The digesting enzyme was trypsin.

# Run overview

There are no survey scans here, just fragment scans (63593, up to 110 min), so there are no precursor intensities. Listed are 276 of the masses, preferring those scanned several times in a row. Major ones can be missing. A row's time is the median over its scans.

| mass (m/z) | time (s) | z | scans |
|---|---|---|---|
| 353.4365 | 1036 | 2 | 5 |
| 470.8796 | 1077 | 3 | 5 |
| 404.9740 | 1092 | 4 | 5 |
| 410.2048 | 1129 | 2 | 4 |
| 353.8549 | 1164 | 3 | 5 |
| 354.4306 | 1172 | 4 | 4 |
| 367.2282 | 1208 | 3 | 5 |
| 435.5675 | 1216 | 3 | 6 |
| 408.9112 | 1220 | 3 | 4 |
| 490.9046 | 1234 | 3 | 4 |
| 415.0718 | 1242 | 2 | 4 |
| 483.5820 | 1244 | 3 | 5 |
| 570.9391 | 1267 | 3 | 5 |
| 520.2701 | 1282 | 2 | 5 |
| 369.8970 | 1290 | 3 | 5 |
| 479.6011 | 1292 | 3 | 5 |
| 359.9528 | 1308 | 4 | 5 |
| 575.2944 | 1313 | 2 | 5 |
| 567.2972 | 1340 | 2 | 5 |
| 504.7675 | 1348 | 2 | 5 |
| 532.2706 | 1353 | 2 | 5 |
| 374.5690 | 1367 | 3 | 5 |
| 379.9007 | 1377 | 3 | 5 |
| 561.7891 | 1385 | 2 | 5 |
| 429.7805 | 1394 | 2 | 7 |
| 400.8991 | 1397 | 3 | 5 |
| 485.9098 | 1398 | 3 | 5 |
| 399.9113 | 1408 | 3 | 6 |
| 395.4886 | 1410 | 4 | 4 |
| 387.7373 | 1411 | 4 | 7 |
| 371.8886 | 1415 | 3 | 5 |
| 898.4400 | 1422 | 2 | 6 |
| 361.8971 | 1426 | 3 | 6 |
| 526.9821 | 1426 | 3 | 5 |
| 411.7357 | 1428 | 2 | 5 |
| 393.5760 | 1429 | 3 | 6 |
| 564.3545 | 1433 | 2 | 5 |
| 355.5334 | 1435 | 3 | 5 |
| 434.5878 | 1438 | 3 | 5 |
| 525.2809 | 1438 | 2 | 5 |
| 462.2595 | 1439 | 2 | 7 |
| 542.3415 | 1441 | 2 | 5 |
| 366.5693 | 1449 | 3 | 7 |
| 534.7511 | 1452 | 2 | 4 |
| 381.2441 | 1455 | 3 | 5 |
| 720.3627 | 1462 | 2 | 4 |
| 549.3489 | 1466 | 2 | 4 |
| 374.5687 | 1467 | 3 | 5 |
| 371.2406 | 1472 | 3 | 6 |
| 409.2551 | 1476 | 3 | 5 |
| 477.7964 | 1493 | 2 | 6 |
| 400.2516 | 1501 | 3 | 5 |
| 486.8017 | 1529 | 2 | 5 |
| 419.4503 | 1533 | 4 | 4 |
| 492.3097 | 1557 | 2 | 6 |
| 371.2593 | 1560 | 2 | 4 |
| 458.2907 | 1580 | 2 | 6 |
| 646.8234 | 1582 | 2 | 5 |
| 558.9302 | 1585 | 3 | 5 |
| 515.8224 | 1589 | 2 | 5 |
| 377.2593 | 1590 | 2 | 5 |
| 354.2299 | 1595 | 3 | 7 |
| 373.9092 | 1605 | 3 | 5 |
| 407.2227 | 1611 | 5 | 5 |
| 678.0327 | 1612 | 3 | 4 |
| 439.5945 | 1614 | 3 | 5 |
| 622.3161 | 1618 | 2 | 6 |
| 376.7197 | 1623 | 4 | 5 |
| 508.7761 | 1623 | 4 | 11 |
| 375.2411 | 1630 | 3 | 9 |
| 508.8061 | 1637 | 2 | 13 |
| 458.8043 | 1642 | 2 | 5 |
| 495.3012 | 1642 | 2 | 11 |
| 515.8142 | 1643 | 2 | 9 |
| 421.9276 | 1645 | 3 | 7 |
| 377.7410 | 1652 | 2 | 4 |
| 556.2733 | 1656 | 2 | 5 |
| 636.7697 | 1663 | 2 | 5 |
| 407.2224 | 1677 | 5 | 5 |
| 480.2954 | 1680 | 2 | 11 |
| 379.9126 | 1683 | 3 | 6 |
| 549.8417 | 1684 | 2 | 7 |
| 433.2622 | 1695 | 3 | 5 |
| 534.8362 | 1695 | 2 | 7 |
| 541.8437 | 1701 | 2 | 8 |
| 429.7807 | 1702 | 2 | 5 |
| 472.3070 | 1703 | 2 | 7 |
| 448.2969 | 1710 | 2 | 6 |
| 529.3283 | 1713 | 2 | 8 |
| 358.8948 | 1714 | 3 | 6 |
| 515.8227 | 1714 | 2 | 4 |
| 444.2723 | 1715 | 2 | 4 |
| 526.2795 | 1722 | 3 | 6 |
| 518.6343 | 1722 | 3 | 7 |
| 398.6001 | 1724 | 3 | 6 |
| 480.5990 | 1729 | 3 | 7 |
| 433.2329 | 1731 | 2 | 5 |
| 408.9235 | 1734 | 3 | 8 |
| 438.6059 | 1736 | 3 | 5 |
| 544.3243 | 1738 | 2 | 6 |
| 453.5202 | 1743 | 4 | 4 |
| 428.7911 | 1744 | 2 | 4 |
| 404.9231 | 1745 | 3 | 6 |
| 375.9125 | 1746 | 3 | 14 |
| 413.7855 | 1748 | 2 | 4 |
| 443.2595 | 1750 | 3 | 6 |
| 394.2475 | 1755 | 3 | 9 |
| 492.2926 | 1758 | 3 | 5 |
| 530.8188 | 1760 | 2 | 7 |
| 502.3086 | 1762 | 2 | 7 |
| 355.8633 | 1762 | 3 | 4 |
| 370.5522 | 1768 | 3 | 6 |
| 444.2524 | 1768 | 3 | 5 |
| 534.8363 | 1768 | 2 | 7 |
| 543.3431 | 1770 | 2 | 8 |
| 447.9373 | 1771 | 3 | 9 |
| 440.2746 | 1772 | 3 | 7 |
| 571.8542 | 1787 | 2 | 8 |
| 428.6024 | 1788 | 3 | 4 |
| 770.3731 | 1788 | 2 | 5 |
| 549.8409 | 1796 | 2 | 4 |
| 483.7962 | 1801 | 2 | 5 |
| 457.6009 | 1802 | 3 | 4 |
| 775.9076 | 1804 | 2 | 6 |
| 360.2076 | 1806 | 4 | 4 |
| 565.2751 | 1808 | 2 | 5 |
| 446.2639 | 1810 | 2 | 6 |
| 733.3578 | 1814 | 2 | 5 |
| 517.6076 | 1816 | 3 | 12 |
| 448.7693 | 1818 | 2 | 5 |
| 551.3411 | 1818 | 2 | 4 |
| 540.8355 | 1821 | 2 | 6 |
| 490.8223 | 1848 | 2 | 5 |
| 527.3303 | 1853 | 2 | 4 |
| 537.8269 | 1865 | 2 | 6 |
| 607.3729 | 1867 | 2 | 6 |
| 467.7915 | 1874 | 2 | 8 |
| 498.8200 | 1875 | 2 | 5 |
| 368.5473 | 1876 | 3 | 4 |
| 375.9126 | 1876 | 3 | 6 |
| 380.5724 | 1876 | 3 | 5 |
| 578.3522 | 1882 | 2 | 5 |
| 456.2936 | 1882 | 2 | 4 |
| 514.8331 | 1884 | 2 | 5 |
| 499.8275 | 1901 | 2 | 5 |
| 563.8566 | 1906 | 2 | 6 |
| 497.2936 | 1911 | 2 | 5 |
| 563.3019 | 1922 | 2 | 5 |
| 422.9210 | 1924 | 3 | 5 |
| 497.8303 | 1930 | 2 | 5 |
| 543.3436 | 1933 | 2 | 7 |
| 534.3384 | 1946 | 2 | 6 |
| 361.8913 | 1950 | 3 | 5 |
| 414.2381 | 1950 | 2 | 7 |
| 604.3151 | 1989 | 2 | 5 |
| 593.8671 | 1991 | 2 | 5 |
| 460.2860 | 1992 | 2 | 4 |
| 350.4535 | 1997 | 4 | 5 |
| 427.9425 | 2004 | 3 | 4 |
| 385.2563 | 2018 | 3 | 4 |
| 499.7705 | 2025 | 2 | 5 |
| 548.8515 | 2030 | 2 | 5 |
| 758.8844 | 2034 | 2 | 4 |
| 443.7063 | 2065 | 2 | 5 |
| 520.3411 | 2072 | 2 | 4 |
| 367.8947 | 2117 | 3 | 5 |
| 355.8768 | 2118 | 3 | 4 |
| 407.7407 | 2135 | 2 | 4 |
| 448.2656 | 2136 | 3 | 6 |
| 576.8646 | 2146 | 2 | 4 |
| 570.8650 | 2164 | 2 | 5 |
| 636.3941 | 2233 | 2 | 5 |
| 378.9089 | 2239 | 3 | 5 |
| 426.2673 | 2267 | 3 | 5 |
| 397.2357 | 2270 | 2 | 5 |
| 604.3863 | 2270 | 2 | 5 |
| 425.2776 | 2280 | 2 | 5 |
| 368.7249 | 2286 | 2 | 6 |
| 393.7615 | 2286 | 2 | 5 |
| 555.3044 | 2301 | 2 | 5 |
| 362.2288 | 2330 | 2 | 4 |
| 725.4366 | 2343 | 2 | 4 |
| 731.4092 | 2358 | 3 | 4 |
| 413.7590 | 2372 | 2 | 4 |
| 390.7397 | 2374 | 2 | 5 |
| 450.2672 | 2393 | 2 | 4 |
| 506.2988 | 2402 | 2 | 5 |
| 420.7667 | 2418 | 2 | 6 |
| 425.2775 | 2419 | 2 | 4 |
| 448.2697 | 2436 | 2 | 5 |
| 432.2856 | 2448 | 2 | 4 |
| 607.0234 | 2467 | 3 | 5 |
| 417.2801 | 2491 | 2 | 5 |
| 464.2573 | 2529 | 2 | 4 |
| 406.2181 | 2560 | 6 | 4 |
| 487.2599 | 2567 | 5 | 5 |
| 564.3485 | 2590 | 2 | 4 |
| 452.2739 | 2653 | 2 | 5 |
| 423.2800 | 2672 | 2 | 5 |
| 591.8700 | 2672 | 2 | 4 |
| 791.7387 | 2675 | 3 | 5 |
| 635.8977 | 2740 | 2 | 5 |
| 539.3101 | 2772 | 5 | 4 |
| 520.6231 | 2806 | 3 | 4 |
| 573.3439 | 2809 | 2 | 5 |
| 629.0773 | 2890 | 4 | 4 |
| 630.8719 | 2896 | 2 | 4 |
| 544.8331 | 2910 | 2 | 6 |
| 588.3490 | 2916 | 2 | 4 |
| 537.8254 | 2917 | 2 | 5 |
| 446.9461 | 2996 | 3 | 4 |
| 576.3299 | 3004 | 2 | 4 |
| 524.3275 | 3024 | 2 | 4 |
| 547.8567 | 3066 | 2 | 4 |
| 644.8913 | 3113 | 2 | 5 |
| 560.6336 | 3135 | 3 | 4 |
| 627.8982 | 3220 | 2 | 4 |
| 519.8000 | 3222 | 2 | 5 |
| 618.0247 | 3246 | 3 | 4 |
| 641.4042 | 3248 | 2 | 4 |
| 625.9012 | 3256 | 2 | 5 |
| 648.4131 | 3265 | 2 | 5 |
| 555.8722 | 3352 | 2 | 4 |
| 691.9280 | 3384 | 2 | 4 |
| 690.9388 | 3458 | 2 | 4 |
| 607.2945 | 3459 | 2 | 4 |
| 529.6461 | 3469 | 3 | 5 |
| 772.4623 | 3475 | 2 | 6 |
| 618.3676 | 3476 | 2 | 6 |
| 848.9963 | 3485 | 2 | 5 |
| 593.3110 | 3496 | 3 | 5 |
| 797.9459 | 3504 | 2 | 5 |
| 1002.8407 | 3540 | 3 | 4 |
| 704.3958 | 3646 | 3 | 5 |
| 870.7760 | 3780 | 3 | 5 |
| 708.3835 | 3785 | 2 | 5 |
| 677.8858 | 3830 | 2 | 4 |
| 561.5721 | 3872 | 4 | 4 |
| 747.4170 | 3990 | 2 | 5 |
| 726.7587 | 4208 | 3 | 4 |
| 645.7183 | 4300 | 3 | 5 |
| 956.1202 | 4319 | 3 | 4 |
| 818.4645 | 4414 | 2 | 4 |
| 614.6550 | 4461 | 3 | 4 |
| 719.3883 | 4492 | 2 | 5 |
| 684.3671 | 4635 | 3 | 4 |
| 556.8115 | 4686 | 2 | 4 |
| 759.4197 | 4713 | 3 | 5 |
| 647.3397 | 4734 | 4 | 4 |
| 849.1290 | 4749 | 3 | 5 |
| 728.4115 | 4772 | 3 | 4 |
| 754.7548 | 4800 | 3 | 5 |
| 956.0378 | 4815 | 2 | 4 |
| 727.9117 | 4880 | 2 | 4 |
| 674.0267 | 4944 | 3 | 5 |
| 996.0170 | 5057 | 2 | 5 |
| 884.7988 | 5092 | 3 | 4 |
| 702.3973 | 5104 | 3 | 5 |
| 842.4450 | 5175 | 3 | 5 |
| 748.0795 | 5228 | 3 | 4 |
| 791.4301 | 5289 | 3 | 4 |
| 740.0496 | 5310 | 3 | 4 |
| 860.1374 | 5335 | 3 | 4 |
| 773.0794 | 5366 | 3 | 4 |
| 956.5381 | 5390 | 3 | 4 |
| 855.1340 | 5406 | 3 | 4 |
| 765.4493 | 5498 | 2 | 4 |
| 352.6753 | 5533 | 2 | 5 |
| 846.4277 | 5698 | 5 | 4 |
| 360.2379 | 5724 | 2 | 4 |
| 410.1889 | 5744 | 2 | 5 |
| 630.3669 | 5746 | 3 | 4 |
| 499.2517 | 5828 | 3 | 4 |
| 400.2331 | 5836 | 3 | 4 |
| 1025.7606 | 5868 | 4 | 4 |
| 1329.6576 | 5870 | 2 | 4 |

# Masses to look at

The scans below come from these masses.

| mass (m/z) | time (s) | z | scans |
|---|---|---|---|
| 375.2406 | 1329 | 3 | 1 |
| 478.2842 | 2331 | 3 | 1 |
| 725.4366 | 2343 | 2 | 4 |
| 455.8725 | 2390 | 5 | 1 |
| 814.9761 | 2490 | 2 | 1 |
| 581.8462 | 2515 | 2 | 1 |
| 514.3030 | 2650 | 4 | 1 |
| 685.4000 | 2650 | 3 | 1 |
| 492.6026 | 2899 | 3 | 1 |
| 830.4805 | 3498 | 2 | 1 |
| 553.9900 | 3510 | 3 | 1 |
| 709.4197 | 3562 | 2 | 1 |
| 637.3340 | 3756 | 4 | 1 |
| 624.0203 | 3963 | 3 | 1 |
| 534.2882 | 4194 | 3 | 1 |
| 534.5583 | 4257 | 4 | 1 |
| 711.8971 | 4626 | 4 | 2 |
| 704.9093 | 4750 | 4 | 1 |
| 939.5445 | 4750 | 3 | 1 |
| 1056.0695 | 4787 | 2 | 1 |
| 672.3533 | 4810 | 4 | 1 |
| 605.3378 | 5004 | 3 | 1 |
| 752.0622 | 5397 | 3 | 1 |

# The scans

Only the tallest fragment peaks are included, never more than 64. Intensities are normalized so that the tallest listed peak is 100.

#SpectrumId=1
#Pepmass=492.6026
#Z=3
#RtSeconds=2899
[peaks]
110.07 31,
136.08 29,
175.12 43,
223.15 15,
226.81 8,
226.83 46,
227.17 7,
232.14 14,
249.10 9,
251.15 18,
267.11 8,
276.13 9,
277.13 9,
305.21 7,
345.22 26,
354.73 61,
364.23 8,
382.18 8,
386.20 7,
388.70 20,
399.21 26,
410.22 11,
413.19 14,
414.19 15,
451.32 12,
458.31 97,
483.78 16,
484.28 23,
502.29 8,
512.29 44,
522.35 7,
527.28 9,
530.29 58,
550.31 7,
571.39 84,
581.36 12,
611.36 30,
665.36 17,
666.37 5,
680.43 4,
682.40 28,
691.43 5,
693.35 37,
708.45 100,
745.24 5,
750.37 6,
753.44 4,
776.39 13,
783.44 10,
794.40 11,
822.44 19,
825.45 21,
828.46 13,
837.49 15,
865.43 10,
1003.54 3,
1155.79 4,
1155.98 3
Hits:
- [+304.2071]-D[-18.0106]AGYTAVISHR (0.85)
Matched peaks:
y1: 175.12
y3: 399.21
y4: 512.29
y5: 611.36
y6: 682.40
y7: 783.44
y9: 1003.54
b3: 530.29
b4: 693.35
b5: 794.40
b6: 865.43
y3-NH3: 382.18
b5-H2O: 776.39
a3: 502.29
a4: 665.36
H immonium: 110.07
Y immonium: 136.08
tag ion: 305.21

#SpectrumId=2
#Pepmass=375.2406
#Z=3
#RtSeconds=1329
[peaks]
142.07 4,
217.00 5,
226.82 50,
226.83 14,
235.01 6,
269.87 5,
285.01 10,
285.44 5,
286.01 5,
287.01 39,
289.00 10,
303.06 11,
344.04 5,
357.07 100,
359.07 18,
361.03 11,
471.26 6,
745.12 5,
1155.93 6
Hits: no confident match

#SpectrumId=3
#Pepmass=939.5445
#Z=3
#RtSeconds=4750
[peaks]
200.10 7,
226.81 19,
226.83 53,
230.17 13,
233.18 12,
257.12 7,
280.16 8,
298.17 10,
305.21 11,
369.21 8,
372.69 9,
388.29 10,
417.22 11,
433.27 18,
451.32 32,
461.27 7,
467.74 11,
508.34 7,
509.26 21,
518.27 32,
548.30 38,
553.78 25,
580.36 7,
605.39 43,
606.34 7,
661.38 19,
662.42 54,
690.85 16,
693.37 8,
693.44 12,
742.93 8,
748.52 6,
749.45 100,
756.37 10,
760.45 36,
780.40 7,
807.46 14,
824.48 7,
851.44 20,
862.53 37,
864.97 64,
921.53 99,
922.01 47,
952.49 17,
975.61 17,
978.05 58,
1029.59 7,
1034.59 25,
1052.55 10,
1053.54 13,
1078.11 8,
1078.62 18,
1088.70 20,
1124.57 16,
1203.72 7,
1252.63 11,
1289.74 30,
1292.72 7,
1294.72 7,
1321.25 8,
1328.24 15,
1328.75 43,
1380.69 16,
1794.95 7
Hits:
- [+304.2071]-QDLVYEK[+304.2071]EDLLISGPGK[+304.2071] (0.99)
Matched peaks:
y1: 451.32
y2: 508.34
y3: 605.39
y4: 662.42
y5: 749.45
y6: 862.53
y7: 975.61
y8: 1088.70
y9: 1203.72
y14²⁺: 1078.62
b1: 433.27
b2: 548.30
b3: 661.38
b4: 760.45
b6: 1052.55
b7²⁺: 742.93
b8²⁺: 807.46
b9²⁺: 864.97
b11²⁺: 978.05
b12²⁺: 1034.59
b13²⁺: 1078.11
int VYEK[+304.2071]: 824.48
tag ion: 305.21

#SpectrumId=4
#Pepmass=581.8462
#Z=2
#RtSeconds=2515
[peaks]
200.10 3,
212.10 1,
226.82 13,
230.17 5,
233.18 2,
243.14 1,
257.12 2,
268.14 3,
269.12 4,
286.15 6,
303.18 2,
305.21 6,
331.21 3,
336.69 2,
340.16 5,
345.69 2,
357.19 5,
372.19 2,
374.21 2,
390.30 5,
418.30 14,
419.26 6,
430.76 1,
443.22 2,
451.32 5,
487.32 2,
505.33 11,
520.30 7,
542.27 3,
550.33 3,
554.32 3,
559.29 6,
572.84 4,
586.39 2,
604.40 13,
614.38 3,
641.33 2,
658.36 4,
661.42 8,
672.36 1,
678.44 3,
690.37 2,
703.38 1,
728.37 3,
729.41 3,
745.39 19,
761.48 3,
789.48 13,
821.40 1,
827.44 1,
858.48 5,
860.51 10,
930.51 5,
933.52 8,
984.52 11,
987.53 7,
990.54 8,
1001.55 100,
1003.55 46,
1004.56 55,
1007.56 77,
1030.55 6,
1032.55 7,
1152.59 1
Hits:
- [+304.2071]-LSVGQAQR (0.99)
Matched peaks:
y2: 303.18
y3: 374.21
y5: 559.29
y6: 658.36
y7: 745.39
b1: 418.30
b2: 505.33
b3: 604.40
b4: 661.42
b5: 789.48
b6: 860.51
y2-NH3: 286.15
y3-NH3: 357.19
y5-NH3: 542.27
y6-NH3: 641.33
y7-NH3: 728.37
b2-H2O: 487.32
b3-H2O: 586.39
a1: 390.30
a5: 761.48
precursor-H2O²⁺: 572.84
int GQA: 257.12
int SVGQ: 372.19
tag ion: 305.21

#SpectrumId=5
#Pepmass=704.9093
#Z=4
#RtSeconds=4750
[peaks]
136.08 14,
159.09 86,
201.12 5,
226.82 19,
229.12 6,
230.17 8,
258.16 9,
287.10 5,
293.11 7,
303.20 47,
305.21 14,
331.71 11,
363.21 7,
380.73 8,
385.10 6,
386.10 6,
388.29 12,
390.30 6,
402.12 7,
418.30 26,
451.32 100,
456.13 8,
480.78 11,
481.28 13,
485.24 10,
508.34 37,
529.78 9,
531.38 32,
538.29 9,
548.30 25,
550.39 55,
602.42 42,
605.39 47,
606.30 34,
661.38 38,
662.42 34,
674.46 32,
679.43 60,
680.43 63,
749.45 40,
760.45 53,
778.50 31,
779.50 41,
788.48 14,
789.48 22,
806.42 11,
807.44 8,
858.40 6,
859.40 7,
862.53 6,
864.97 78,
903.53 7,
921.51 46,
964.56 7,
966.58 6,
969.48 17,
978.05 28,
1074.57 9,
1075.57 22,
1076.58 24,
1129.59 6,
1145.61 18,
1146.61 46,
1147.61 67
The same neutral mass as scan 3, at another charge and at about the same time. Shared peaks include scan 3's b9²⁺, b11²⁺, y1, y2, y3, y4, y5 and y6.
Hits:
- [+304.2071]-QDLVYEK[+304.2071]EDLLISGPGK[+304.2071] (0.99)
Matched peaks:
y1: 451.32
y2: 508.34
y3: 605.39
y3²⁺: 303.20
y4: 662.42
y4²⁺: 331.71
y5: 749.45
y6: 862.53
b2: 548.30
b3: 661.38
b4: 760.45
b9²⁺: 864.97
b10²⁺: 921.51
b11²⁺: 978.05
int IS: 201.12
int DL: 229.12
int YE: 293.11
int EK[+304.2071]ED: 806.42
Y immonium: 136.08
tag ion: 305.21
Probably co-isolated: [+304.2071]-IIAADNGDAWVEVK[+304.2071] [z=3] - b2 531.38, y2 550.39, b3 602.42, y3 679.43, y4 778.50, b5 788.48, b8 1074.57, b9 1145.61

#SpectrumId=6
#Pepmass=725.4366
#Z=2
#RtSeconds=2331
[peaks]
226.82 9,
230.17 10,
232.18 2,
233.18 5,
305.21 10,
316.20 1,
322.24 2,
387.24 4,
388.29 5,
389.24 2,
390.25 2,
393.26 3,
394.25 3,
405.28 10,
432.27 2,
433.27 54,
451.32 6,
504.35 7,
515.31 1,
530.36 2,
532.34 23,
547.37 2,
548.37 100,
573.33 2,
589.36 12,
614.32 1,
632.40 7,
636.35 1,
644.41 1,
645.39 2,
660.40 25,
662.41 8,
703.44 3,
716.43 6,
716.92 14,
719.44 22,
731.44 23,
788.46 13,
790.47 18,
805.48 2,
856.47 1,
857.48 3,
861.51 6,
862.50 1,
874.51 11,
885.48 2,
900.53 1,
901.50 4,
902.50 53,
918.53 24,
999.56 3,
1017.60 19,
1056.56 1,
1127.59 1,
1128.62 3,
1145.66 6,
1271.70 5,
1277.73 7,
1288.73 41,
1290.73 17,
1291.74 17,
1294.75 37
Hits:
- [+304.2071]-QVGAAGNPK[+304.2071] (0.99)
Matched peaks:
y1: 451.32
y2: 548.37
y3: 662.41
y4: 719.44
y5: 790.47
y6: 861.51
y7: 918.53
y8: 1017.60
b1: 433.27
b2: 532.34
b3: 589.36
b4: 660.40
b5: 731.44
b6: 788.46
b7: 902.50
b8: 999.56
y2-H2O: 530.36
y3-H2O: 644.41
y3-NH3: 645.39
y7-NH3: 901.50
b2-NH3: 515.31
b7-NH3: 885.48
a1: 405.28
a2: 504.35
a4: 632.40
a5: 703.44
a7: 874.51
precursor-H2O²⁺: 716.43
precursor-NH3²⁺: 716.92
tag ion: 305.21

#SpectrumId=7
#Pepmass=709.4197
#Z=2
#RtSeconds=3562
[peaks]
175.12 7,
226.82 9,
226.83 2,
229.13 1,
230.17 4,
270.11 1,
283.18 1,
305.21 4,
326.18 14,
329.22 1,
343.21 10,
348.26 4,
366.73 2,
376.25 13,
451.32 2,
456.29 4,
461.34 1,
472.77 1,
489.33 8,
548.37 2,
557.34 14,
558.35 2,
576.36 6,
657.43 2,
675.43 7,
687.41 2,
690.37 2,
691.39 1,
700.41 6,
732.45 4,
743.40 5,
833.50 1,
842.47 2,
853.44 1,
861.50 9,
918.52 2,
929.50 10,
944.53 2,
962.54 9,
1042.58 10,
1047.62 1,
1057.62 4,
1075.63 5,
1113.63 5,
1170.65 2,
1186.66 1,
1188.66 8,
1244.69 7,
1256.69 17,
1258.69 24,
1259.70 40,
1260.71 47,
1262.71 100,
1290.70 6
Hits:
- [+304.2071]-ALSVGETLPAR (0.99)
Matched peaks:
y1: 175.12
y3: 343.21
y4: 456.29
y5: 557.34
y7: 743.40
y8: 842.47
y9: 929.50
y10: 1042.58
b1: 376.25
b2: 489.33
b3: 576.36
b4: 675.43
b5: 732.45
b6: 861.50
b7: 962.54
b8: 1075.63
y2-NH3: 229.13
y3-NH3: 326.18
b3-H2O: 558.35
b4-H2O: 657.43
b7-H2O: 944.53
b8-H2O: 1057.62
a1: 348.26
a2: 461.34
a3: 548.37
a6: 833.50
precursor-H2O²⁺: 700.41
tag ion: 305.21

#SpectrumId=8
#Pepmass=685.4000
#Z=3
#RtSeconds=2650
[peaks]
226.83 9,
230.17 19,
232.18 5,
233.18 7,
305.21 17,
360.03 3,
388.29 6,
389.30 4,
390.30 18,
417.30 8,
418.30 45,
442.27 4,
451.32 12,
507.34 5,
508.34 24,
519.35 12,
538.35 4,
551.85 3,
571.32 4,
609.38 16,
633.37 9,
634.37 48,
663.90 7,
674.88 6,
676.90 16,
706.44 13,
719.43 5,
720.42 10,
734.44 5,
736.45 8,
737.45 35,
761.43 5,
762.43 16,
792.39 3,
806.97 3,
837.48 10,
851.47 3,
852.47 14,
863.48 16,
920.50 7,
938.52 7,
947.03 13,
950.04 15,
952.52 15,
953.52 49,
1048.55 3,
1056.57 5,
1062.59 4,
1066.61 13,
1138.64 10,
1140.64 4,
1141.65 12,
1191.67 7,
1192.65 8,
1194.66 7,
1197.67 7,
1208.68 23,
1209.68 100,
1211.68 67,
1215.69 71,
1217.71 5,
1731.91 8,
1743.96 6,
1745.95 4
Hits:
- [+304.2071]-HEK[+304.2071]VDMPASK[+304.2071] (0.90)
Matched peaks:
y1: 451.32
y2: 538.35
y3: 609.38
y4: 706.44
y5: 837.48
y6: 952.52
y9²⁺: 806.97
b1: 442.27
b2: 571.32
b4²⁺: 551.85
b5: 1217.71
b6²⁺: 674.88
tag ion: 305.21

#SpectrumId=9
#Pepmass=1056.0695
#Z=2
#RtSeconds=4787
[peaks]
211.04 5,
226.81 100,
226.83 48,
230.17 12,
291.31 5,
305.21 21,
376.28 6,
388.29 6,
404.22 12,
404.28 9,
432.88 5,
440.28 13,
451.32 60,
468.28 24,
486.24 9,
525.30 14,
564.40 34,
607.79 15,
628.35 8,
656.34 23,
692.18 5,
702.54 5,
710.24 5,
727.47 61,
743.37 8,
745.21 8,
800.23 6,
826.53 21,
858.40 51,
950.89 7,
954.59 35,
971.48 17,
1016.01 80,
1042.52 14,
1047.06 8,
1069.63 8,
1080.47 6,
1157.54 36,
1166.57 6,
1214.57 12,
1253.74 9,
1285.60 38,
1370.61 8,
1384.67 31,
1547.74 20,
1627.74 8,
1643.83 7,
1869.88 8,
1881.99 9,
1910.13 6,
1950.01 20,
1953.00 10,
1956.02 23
Hits:
- [+304.2071]-YGMSDLAN[+0.9840]GAVYIK[+304.2071] (0.99)
Matched peaks:
y1: 451.32
y2: 564.40
y3: 727.47
y4: 826.53
y6: 954.59
y7: 1069.63
y9: 1253.74
b1: 468.28
b2: 525.30
b3: 656.34
b4: 743.37
b5: 858.40
b6: 971.48
b7: 1042.52
b8: 1157.54
b9: 1214.57
b10: 1285.60
b11: 1384.67
b12: 1547.74
a1: 440.28
a3: 628.35
precursor-H2O²⁺: 1047.06
tag ion: 305.21

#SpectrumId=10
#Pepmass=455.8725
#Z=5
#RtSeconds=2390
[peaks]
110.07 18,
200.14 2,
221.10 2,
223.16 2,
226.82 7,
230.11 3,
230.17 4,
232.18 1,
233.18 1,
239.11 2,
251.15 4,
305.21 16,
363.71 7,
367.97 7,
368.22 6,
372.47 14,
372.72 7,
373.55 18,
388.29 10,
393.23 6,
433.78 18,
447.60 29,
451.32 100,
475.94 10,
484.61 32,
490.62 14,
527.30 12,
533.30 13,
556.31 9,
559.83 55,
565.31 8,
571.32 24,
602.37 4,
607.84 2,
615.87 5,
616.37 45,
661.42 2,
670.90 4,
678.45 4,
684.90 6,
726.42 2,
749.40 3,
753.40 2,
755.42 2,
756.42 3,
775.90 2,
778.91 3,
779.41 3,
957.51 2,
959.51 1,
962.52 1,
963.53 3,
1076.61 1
Hits:
- [+304.2071]-EK[+304.2071]HDLHTQNIK[+304.2071] (0.99)
Matched peaks:
y1: 451.32
y3: 678.45
b2²⁺: 433.78
b4²⁺: 559.83
b4³⁺: 373.55
b5²⁺: 616.37
b6²⁺: 684.90
b7³⁺: 490.62
b8³⁺: 533.30
b9³⁺: 571.32
y3-NH3: 661.42
b7-H2O²⁺: 726.42
int HT-H2O: 221.10
int LH-CO: 223.16
int TQ: 230.11
int HT: 239.11
int LH: 251.15
H immonium: 110.07
tag ion: 305.21

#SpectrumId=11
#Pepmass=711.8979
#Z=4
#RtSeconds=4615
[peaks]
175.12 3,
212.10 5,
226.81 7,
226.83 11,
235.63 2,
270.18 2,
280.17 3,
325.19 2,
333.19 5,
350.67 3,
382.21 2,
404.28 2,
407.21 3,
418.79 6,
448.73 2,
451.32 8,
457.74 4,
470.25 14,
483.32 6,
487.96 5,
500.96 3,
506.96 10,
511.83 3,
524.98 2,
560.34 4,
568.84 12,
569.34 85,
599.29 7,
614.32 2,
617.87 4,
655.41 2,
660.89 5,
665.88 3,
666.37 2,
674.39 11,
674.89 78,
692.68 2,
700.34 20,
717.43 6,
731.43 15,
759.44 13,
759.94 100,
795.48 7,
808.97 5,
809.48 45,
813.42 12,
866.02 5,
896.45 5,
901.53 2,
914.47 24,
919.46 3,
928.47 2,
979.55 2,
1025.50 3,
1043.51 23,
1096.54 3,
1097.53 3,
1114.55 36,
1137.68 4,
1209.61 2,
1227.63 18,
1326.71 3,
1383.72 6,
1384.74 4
Hits:
- [+304.2071]-VK[+304.2071]EGDPNLGVIAETLTEHGTR (0.99)
Matched peaks:
y1: 175.12
y3: 333.19
y4: 470.25
y4²⁺: 235.63
y5: 599.29
y6: 700.34
y6²⁺: 350.67
y7: 813.42
y7²⁺: 407.21
y8: 914.47
y8²⁺: 457.74
y9: 1043.51
y10: 1114.55
y11: 1227.63
y11²⁺: 614.32
y12: 1326.71
y13: 1383.72
b1: 404.28
b2²⁺: 418.79
b3²⁺: 483.32
b4²⁺: 511.83
b5: 1137.68
b5²⁺: 569.34
b6²⁺: 617.87
b7²⁺: 674.89
b8²⁺: 731.43
b9²⁺: 759.94
b10²⁺: 809.48
b11²⁺: 866.02
b12²⁺: 901.53
y8-H2O: 896.45
y8-H2O²⁺: 448.73
y9-H2O: 1025.50
y10-H2O: 1096.54
y11-H2O: 1209.61
b5-H2O²⁺: 560.34
b7-H2O²⁺: 665.88
b7-NH3²⁺: 666.37
int PN: 212.10
int LGV: 270.18
int PNL: 325.19
int PNLG: 382.21
y10-H2O 13C: 1097.53

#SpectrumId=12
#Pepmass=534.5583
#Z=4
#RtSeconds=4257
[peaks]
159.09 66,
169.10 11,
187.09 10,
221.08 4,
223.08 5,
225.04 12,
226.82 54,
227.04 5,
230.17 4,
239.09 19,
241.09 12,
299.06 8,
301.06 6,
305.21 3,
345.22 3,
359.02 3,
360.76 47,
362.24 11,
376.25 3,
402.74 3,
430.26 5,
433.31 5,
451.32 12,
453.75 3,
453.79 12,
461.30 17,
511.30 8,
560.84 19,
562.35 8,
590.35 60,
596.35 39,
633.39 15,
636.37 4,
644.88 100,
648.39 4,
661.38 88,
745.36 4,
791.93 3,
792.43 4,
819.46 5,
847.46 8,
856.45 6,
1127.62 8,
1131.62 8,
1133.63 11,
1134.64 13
Hits:
- [+304.2071]-GVEAWPAVDADLRK[+304.2071] (0.99)
Matched peaks:
y1: 451.32
y3²⁺: 360.76
y5²⁺: 453.79
y6²⁺: 511.30
y7²⁺: 560.84
y8²⁺: 596.35
y9²⁺: 644.88
y9³⁺: 430.26
b1: 362.24
b2: 461.30
b3: 590.35
b4: 661.38
b5: 847.46
y9-NH3²⁺: 636.37
a2: 433.31
a3: 562.35
a4: 633.39
a5: 819.46
int PA: 169.10
W immonium: 159.09
tag ion: 305.21

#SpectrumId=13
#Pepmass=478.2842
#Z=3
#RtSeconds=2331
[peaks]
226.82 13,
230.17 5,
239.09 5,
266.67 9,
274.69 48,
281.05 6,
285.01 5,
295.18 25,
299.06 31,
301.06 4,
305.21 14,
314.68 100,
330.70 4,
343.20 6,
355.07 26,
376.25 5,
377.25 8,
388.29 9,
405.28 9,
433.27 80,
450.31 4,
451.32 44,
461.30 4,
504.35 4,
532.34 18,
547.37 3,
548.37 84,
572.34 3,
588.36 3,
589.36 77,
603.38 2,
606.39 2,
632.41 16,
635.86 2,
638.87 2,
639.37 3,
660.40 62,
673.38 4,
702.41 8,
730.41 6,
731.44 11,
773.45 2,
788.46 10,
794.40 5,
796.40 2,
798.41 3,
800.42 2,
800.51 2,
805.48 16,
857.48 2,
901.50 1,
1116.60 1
Compared with scan 6, the neutral mass is about 17.03 Da lighter. The peaks in common include that scan's b1, b2, b3, b4, b5, b6, y1 and y2. Shifted by that mass: scan 6's y4 to 702.41, y5 to 773.45, y7 to 901.50.
Hits:
- [+304.2071]-QVGAAGN[-17.0265]PK[+304.2071] (0.90)
Matched peaks:
y1: 451.32
y2: 548.37
y2²⁺: 274.69
y4: 702.41
y5: 773.45
y7: 901.50
b1: 433.27
b2: 532.34
b3: 589.36
b4: 660.40
b5: 731.44
b6: 788.46
y3-NH3²⁺: 314.68
y4-NH3²⁺: 343.20
b3-NH3: 572.34
a1: 405.28
a2: 504.35
a4: 632.41
tag ion: 305.21

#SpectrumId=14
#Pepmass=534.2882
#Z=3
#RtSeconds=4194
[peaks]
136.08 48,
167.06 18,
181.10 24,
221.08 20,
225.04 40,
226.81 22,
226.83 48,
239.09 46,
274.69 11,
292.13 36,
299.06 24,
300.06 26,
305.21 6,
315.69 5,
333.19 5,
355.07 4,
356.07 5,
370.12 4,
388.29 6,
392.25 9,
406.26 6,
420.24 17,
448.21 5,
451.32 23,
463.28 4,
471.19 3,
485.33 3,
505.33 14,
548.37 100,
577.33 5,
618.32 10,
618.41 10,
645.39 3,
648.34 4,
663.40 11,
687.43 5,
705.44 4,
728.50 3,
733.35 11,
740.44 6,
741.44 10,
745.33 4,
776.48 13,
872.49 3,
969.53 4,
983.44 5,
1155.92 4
Hits:
- [+304.2071]-SLLSYDGLDASR (0.99)
Matched peaks:
y3: 333.19
y4: 448.21
y6: 618.32
y7: 733.35
y9: 983.44
b1: 392.25
b2: 505.33
b3: 618.41
b4: 705.44
b4-H2O: 687.43
Y immonium: 136.08
tag ion: 305.21

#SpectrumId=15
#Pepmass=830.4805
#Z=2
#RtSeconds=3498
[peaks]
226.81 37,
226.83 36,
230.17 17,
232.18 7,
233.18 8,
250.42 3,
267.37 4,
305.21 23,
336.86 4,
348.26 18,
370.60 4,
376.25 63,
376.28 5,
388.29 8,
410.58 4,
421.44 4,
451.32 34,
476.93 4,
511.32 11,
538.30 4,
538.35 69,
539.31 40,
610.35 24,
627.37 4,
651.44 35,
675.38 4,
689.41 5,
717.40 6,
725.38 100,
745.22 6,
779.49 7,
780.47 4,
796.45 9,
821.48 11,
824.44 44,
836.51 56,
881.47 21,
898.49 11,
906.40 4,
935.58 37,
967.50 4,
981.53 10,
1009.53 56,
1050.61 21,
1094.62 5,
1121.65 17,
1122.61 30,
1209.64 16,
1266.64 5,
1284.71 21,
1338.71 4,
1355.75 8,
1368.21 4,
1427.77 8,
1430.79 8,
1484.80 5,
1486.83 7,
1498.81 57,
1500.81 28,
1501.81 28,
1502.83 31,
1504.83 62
Hits:
- [+304.2071]-AYADVGQISK[+304.2071] (0.99)
Matched peaks:
y1: 451.32
y2: 538.35
y3: 651.44
y4: 779.49
y5: 836.51
y6: 935.58
y7: 1050.61
y8: 1121.65
y9: 1284.71
b1: 376.25
b2: 539.31
b3: 610.35
b4: 725.38
b5: 824.44
b6: 881.47
b7: 1009.53
b8: 1122.61
b9: 1209.64
a1: 348.26
a2: 511.32
a5: 796.45
a7: 981.53
a8: 1094.62
precursor-H2O²⁺: 821.48
tag ion: 305.21

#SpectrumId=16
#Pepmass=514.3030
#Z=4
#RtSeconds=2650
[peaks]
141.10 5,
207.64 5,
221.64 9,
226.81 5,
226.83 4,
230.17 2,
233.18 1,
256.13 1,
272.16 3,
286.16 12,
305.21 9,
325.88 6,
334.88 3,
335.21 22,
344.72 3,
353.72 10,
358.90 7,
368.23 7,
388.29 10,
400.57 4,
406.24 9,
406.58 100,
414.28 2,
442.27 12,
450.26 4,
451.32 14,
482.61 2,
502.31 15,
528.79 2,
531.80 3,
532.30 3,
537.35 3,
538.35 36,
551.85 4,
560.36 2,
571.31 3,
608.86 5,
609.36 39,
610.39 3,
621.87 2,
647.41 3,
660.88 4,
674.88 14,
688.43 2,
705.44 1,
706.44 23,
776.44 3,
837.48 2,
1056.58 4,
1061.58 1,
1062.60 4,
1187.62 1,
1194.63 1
The same neutral mass as scan 8, at another charge and at about the same time. Recurring here: that scan's b1, b2, b4²⁺, b6²⁺, y1, y2, y4 and y5.
Hits:
- [+304.2071]-HEK[+304.2071]VDMPASK[+304.2071] (0.99)
Matched peaks:
y1: 451.32
y2: 538.35
y4: 706.44
y4²⁺: 353.72
y5: 837.48
b1: 442.27
b1²⁺: 221.64
b2: 571.31
b2²⁺: 286.16
b3²⁺: 502.31
b3³⁺: 335.21
b4²⁺: 551.85
b4³⁺: 368.23
b5²⁺: 609.36
b5³⁺: 406.58
b6²⁺: 674.88
b6³⁺: 450.26
b7³⁺: 482.61
y4-H2O: 688.43
y4-H2O²⁺: 344.72
a1: 414.28
int PAS: 256.13
int K[+304.2071]VD: 647.41
int EK[+304.2071]VD: 776.44
tag ion: 305.21

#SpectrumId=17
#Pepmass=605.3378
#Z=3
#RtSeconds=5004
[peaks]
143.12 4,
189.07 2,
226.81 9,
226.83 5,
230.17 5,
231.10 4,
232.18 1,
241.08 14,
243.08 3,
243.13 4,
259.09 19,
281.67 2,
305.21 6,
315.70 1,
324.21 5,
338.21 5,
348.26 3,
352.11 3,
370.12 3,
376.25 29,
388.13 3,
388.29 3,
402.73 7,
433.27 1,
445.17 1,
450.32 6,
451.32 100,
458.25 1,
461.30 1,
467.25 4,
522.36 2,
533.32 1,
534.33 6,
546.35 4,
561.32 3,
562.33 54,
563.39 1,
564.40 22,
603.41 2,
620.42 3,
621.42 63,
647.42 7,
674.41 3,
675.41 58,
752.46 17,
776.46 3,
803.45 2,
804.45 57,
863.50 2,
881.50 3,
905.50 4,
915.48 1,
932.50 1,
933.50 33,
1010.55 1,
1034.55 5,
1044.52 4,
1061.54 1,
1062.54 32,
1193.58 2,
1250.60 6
Hits:
- [+304.2071]-AWLEEEMGIK[+304.2071] (0.99)
Matched peaks:
y1: 451.32
y2: 564.40
y3: 621.42
y4: 752.46
y5: 881.50
y6: 1010.55
b1: 376.25
b2: 562.33
b3: 675.41
b4: 804.45
b5: 933.50
b6: 1062.54
b7: 1193.58
b8: 1250.60
y3-H2O: 603.41
y5-H2O: 863.50
b5-H2O: 915.48
b6-H2O: 1044.52
a1: 348.26
a2: 534.33
a3: 647.42
a4: 776.46
a5: 905.50
a6: 1034.55
int MG: 189.07
int EE-CO: 231.10
int EE-H2O: 241.08
int LE: 243.13
int EE: 259.09
int EEE-H2O: 370.12
int EEE: 388.13
tag ion: 305.21

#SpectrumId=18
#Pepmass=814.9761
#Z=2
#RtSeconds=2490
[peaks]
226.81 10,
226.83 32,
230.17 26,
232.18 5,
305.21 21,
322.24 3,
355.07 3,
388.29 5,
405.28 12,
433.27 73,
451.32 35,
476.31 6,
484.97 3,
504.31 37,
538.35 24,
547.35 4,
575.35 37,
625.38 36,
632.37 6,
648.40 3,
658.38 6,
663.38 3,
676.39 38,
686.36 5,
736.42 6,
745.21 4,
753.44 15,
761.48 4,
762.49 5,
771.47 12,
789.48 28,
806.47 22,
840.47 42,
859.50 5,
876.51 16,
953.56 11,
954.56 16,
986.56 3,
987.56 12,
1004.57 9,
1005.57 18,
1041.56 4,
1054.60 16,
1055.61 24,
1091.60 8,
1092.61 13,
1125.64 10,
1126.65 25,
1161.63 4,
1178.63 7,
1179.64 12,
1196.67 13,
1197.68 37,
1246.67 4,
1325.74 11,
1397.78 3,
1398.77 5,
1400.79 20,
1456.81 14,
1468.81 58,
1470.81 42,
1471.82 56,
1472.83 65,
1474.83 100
Hits:
- [+304.2071]-QAATLSQSSK[+304.2071] (0.99)
Matched peaks:
y1: 451.32
y2: 538.35
y3: 625.38
y4: 753.44
y5: 840.47
y6: 953.56
y7: 1054.60
y8: 1125.64
y9: 1196.67
b1: 433.27
b2: 504.31
b3: 575.35
b4: 676.39
b5: 789.48
b6: 876.51
b7: 1004.57
b8: 1091.60
b9: 1178.63
y4-NH3: 736.42
y9-NH3: 1179.64
b4-H2O: 658.38
b5-H2O: 771.47
b7-H2O: 986.56
a1: 405.28
a2: 476.31
a3: 547.35
a4: 648.40
a5: 761.48
tag ion: 305.21

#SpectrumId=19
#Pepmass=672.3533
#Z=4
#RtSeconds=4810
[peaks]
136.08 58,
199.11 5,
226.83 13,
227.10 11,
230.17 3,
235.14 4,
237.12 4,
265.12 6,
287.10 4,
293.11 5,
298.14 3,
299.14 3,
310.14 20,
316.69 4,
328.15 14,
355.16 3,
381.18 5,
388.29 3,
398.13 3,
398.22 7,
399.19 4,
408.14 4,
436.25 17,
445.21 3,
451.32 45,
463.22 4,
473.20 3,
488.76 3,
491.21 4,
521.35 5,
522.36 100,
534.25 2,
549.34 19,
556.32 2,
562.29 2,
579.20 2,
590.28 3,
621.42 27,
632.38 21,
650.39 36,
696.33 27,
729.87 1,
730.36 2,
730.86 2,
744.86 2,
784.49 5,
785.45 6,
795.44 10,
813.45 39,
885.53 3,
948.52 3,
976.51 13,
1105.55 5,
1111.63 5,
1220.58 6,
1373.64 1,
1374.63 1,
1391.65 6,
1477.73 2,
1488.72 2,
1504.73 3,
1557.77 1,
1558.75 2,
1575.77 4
Hits:
- [+304.2071]-MITYYEDNGIAPETYVAK[+304.2071] (0.99)
Matched peaks:
y1: 451.32
y2: 522.36
y3: 621.42
y4: 784.49
y5: 885.53
y7: 1111.63
y7²⁺: 556.32
b1: 436.25
b2: 549.34
b3: 650.39
b4: 813.45
b5: 976.51
b6: 1105.55
b7: 1220.58
b9: 1391.65
b10: 1504.73
b11: 1575.77
b3-H2O: 632.38
b4-H2O: 795.44
b9-H2O: 1373.64
b9-NH3: 1374.63
b11-H2O: 1557.77
b11-NH3: 1558.75
a5: 948.52
int PE-CO: 199.11
int PE: 227.10
int TY-CO: 237.12
int TY: 265.12
int DNG: 287.10
int YE: 293.11
int APE: 298.14
int PET-H2O: 310.14
int PET: 328.15
int APET: 399.19
int YED: 408.14
int PETY: 491.21
int PETYV: 590.28
Y immonium: 136.08

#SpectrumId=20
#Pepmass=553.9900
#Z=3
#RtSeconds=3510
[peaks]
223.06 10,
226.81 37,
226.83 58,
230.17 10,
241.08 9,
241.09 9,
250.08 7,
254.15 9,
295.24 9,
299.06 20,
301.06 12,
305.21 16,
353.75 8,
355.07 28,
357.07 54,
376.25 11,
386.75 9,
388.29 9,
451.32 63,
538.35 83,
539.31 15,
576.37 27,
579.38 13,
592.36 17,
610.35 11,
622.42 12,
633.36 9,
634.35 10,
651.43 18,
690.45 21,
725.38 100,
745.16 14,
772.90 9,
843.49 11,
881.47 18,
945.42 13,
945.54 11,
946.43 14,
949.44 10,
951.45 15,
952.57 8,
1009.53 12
Same neutral mass as scan 15, in a different charge state and at about the same time. Shared peaks include that scan's b2, b3, b4, b6, b7, y1, y2 and y3.
Hits:
- [+304.2071]-AYADVGQISK[+304.2071] (0.99)
Matched peaks:
y1: 451.32
y2: 538.35
y3: 651.43
b1: 376.25
b2: 539.31
b3: 610.35
b4: 725.38
b6: 881.47
b7: 1009.53
tag ion: 305.21

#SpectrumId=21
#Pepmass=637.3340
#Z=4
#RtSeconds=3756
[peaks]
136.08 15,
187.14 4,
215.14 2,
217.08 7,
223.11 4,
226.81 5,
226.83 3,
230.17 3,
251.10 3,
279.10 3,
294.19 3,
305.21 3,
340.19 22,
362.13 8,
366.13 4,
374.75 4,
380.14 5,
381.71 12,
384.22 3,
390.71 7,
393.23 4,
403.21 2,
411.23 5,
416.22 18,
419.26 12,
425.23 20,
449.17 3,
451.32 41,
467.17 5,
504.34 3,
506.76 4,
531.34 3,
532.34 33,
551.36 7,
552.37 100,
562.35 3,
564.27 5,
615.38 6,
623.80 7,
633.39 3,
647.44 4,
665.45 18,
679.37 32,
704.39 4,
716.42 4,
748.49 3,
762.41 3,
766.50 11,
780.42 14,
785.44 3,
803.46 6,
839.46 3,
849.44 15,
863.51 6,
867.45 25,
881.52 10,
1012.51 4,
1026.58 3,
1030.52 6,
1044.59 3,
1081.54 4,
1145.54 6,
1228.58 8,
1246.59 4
Hits: no reliable match
Several fragments fit a peptide of similar m/z: [+304.2071]-NLM[+15.9949]TSYDTLTK[+304.2071] [z=3] - y1 451.32, b2 532.34, y2 552.37, y3 665.45, b3 679.37, y4 766.50, b4 780.42, b5 867.45, y5 881.52, b6 1030.52, y6 1044.59, b7 1145.54, b8 1246.59

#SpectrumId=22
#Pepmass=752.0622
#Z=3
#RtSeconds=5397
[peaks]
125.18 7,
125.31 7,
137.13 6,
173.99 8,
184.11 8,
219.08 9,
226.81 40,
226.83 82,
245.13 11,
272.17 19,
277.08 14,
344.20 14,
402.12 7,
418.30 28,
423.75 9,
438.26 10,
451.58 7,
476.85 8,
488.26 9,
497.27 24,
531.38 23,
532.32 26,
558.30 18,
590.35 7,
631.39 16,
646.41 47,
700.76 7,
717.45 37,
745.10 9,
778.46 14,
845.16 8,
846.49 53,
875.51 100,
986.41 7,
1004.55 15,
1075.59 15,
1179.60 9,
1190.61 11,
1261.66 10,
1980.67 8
Hits:
- [+304.2071]-LLDAEM[+15.9949]ADAEPFVFLPR (0.99)
Matched peaks:
y2: 272.17
y4: 532.32
y5: 631.39
y6: 778.46
y7: 875.51
y7²⁺: 438.26
y8: 1004.55
y9: 1075.59
y10: 1190.61
y11: 1261.66
b1: 418.30
b2: 531.38
b3: 646.41
b4: 717.45
b5: 846.49
int M[+15.9949]A: 219.08
int PF: 245.13
int EM[+15.9949]: 277.08
int PFV: 344.20

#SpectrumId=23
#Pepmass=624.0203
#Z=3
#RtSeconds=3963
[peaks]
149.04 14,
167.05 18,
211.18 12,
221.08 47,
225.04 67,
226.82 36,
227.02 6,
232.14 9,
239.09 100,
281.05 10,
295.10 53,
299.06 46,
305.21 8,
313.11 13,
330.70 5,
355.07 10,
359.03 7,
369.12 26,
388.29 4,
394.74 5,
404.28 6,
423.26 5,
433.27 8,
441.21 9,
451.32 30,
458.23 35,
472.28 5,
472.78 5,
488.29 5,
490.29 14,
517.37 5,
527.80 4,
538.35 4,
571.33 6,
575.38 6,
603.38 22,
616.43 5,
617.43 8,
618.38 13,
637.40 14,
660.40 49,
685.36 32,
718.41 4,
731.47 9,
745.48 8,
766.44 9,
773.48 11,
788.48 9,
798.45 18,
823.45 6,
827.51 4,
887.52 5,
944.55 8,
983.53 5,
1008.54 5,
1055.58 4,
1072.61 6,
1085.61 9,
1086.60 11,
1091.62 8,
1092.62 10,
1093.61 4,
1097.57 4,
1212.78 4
Hits:
- [+304.2071]-QGLGLNGQINIPEGR (0.99)
Matched peaks:
y2: 232.14
y4: 458.23
y6: 685.36
y7: 798.45
y9: 983.53
y10: 1097.57
b1: 433.27
b2: 490.29
b3: 603.38
b4: 660.40
b5: 773.48
b6: 887.52
b7: 944.55
b8: 1072.61
y4-NH3: 441.21
b2-H2O: 472.28
b8-NH3: 1055.58
a3: 575.38
tag ion: 305.21

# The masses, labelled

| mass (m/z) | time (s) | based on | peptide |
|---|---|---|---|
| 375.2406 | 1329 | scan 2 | no label |
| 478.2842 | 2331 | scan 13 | [+304.2071]-QVGAAGN[-17.0265]PK[+304.2071] |
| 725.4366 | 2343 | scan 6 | [+304.2071]-QVGAAGNPK[+304.2071] |
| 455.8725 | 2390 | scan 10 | [+304.2071]-EK[+304.2071]HDLHTQNIK[+304.2071] |
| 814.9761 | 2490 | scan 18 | [+304.2071]-QAATLSQSSK[+304.2071] |
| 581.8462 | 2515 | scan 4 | [+304.2071]-LSVGQAQR |
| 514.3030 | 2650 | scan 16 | [+304.2071]-HEK[+304.2071]VDMPASK[+304.2071] |
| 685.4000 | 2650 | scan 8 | [+304.2071]-HEK[+304.2071]VDMPASK[+304.2071] |
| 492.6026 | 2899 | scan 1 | [+304.2071]-D[-18.0106]AGYTAVISHR |
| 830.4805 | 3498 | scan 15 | [+304.2071]-AYADVGQISK[+304.2071] |
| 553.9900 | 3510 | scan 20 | [+304.2071]-AYADVGQISK[+304.2071] |
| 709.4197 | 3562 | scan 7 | [+304.2071]-ALSVGETLPAR |
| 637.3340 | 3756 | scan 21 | no label |
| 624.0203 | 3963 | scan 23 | [+304.2071]-QGLGLNGQINIPEGR |
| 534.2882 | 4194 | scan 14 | [+304.2071]-SLLSYDGLDASR |
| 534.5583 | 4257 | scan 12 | [+304.2071]-GVEAWPAVDADLRK[+304.2071] |
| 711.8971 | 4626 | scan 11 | [+304.2071]-VK[+304.2071]EGDPNLGVIAETLTEHGTR |
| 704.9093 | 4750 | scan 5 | [+304.2071]-QDLVYEK[+304.2071]EDLLISGPGK[+304.2071] |
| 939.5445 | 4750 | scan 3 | [+304.2071]-QDLVYEK[+304.2071]EDLLISGPGK[+304.2071] |
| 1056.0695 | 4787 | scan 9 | [+304.2071]-YGMSDLAN[+0.9840]GAVYIK[+304.2071] |
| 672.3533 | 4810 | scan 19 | [+304.2071]-MITYYEDNGIAPETYVAK[+304.2071] |
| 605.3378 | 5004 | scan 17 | [+304.2071]-AWLEEEMGIK[+304.2071] |
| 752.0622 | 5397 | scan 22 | [+304.2071]-LLDAEM[+15.9949]ADAEPFVFLPR |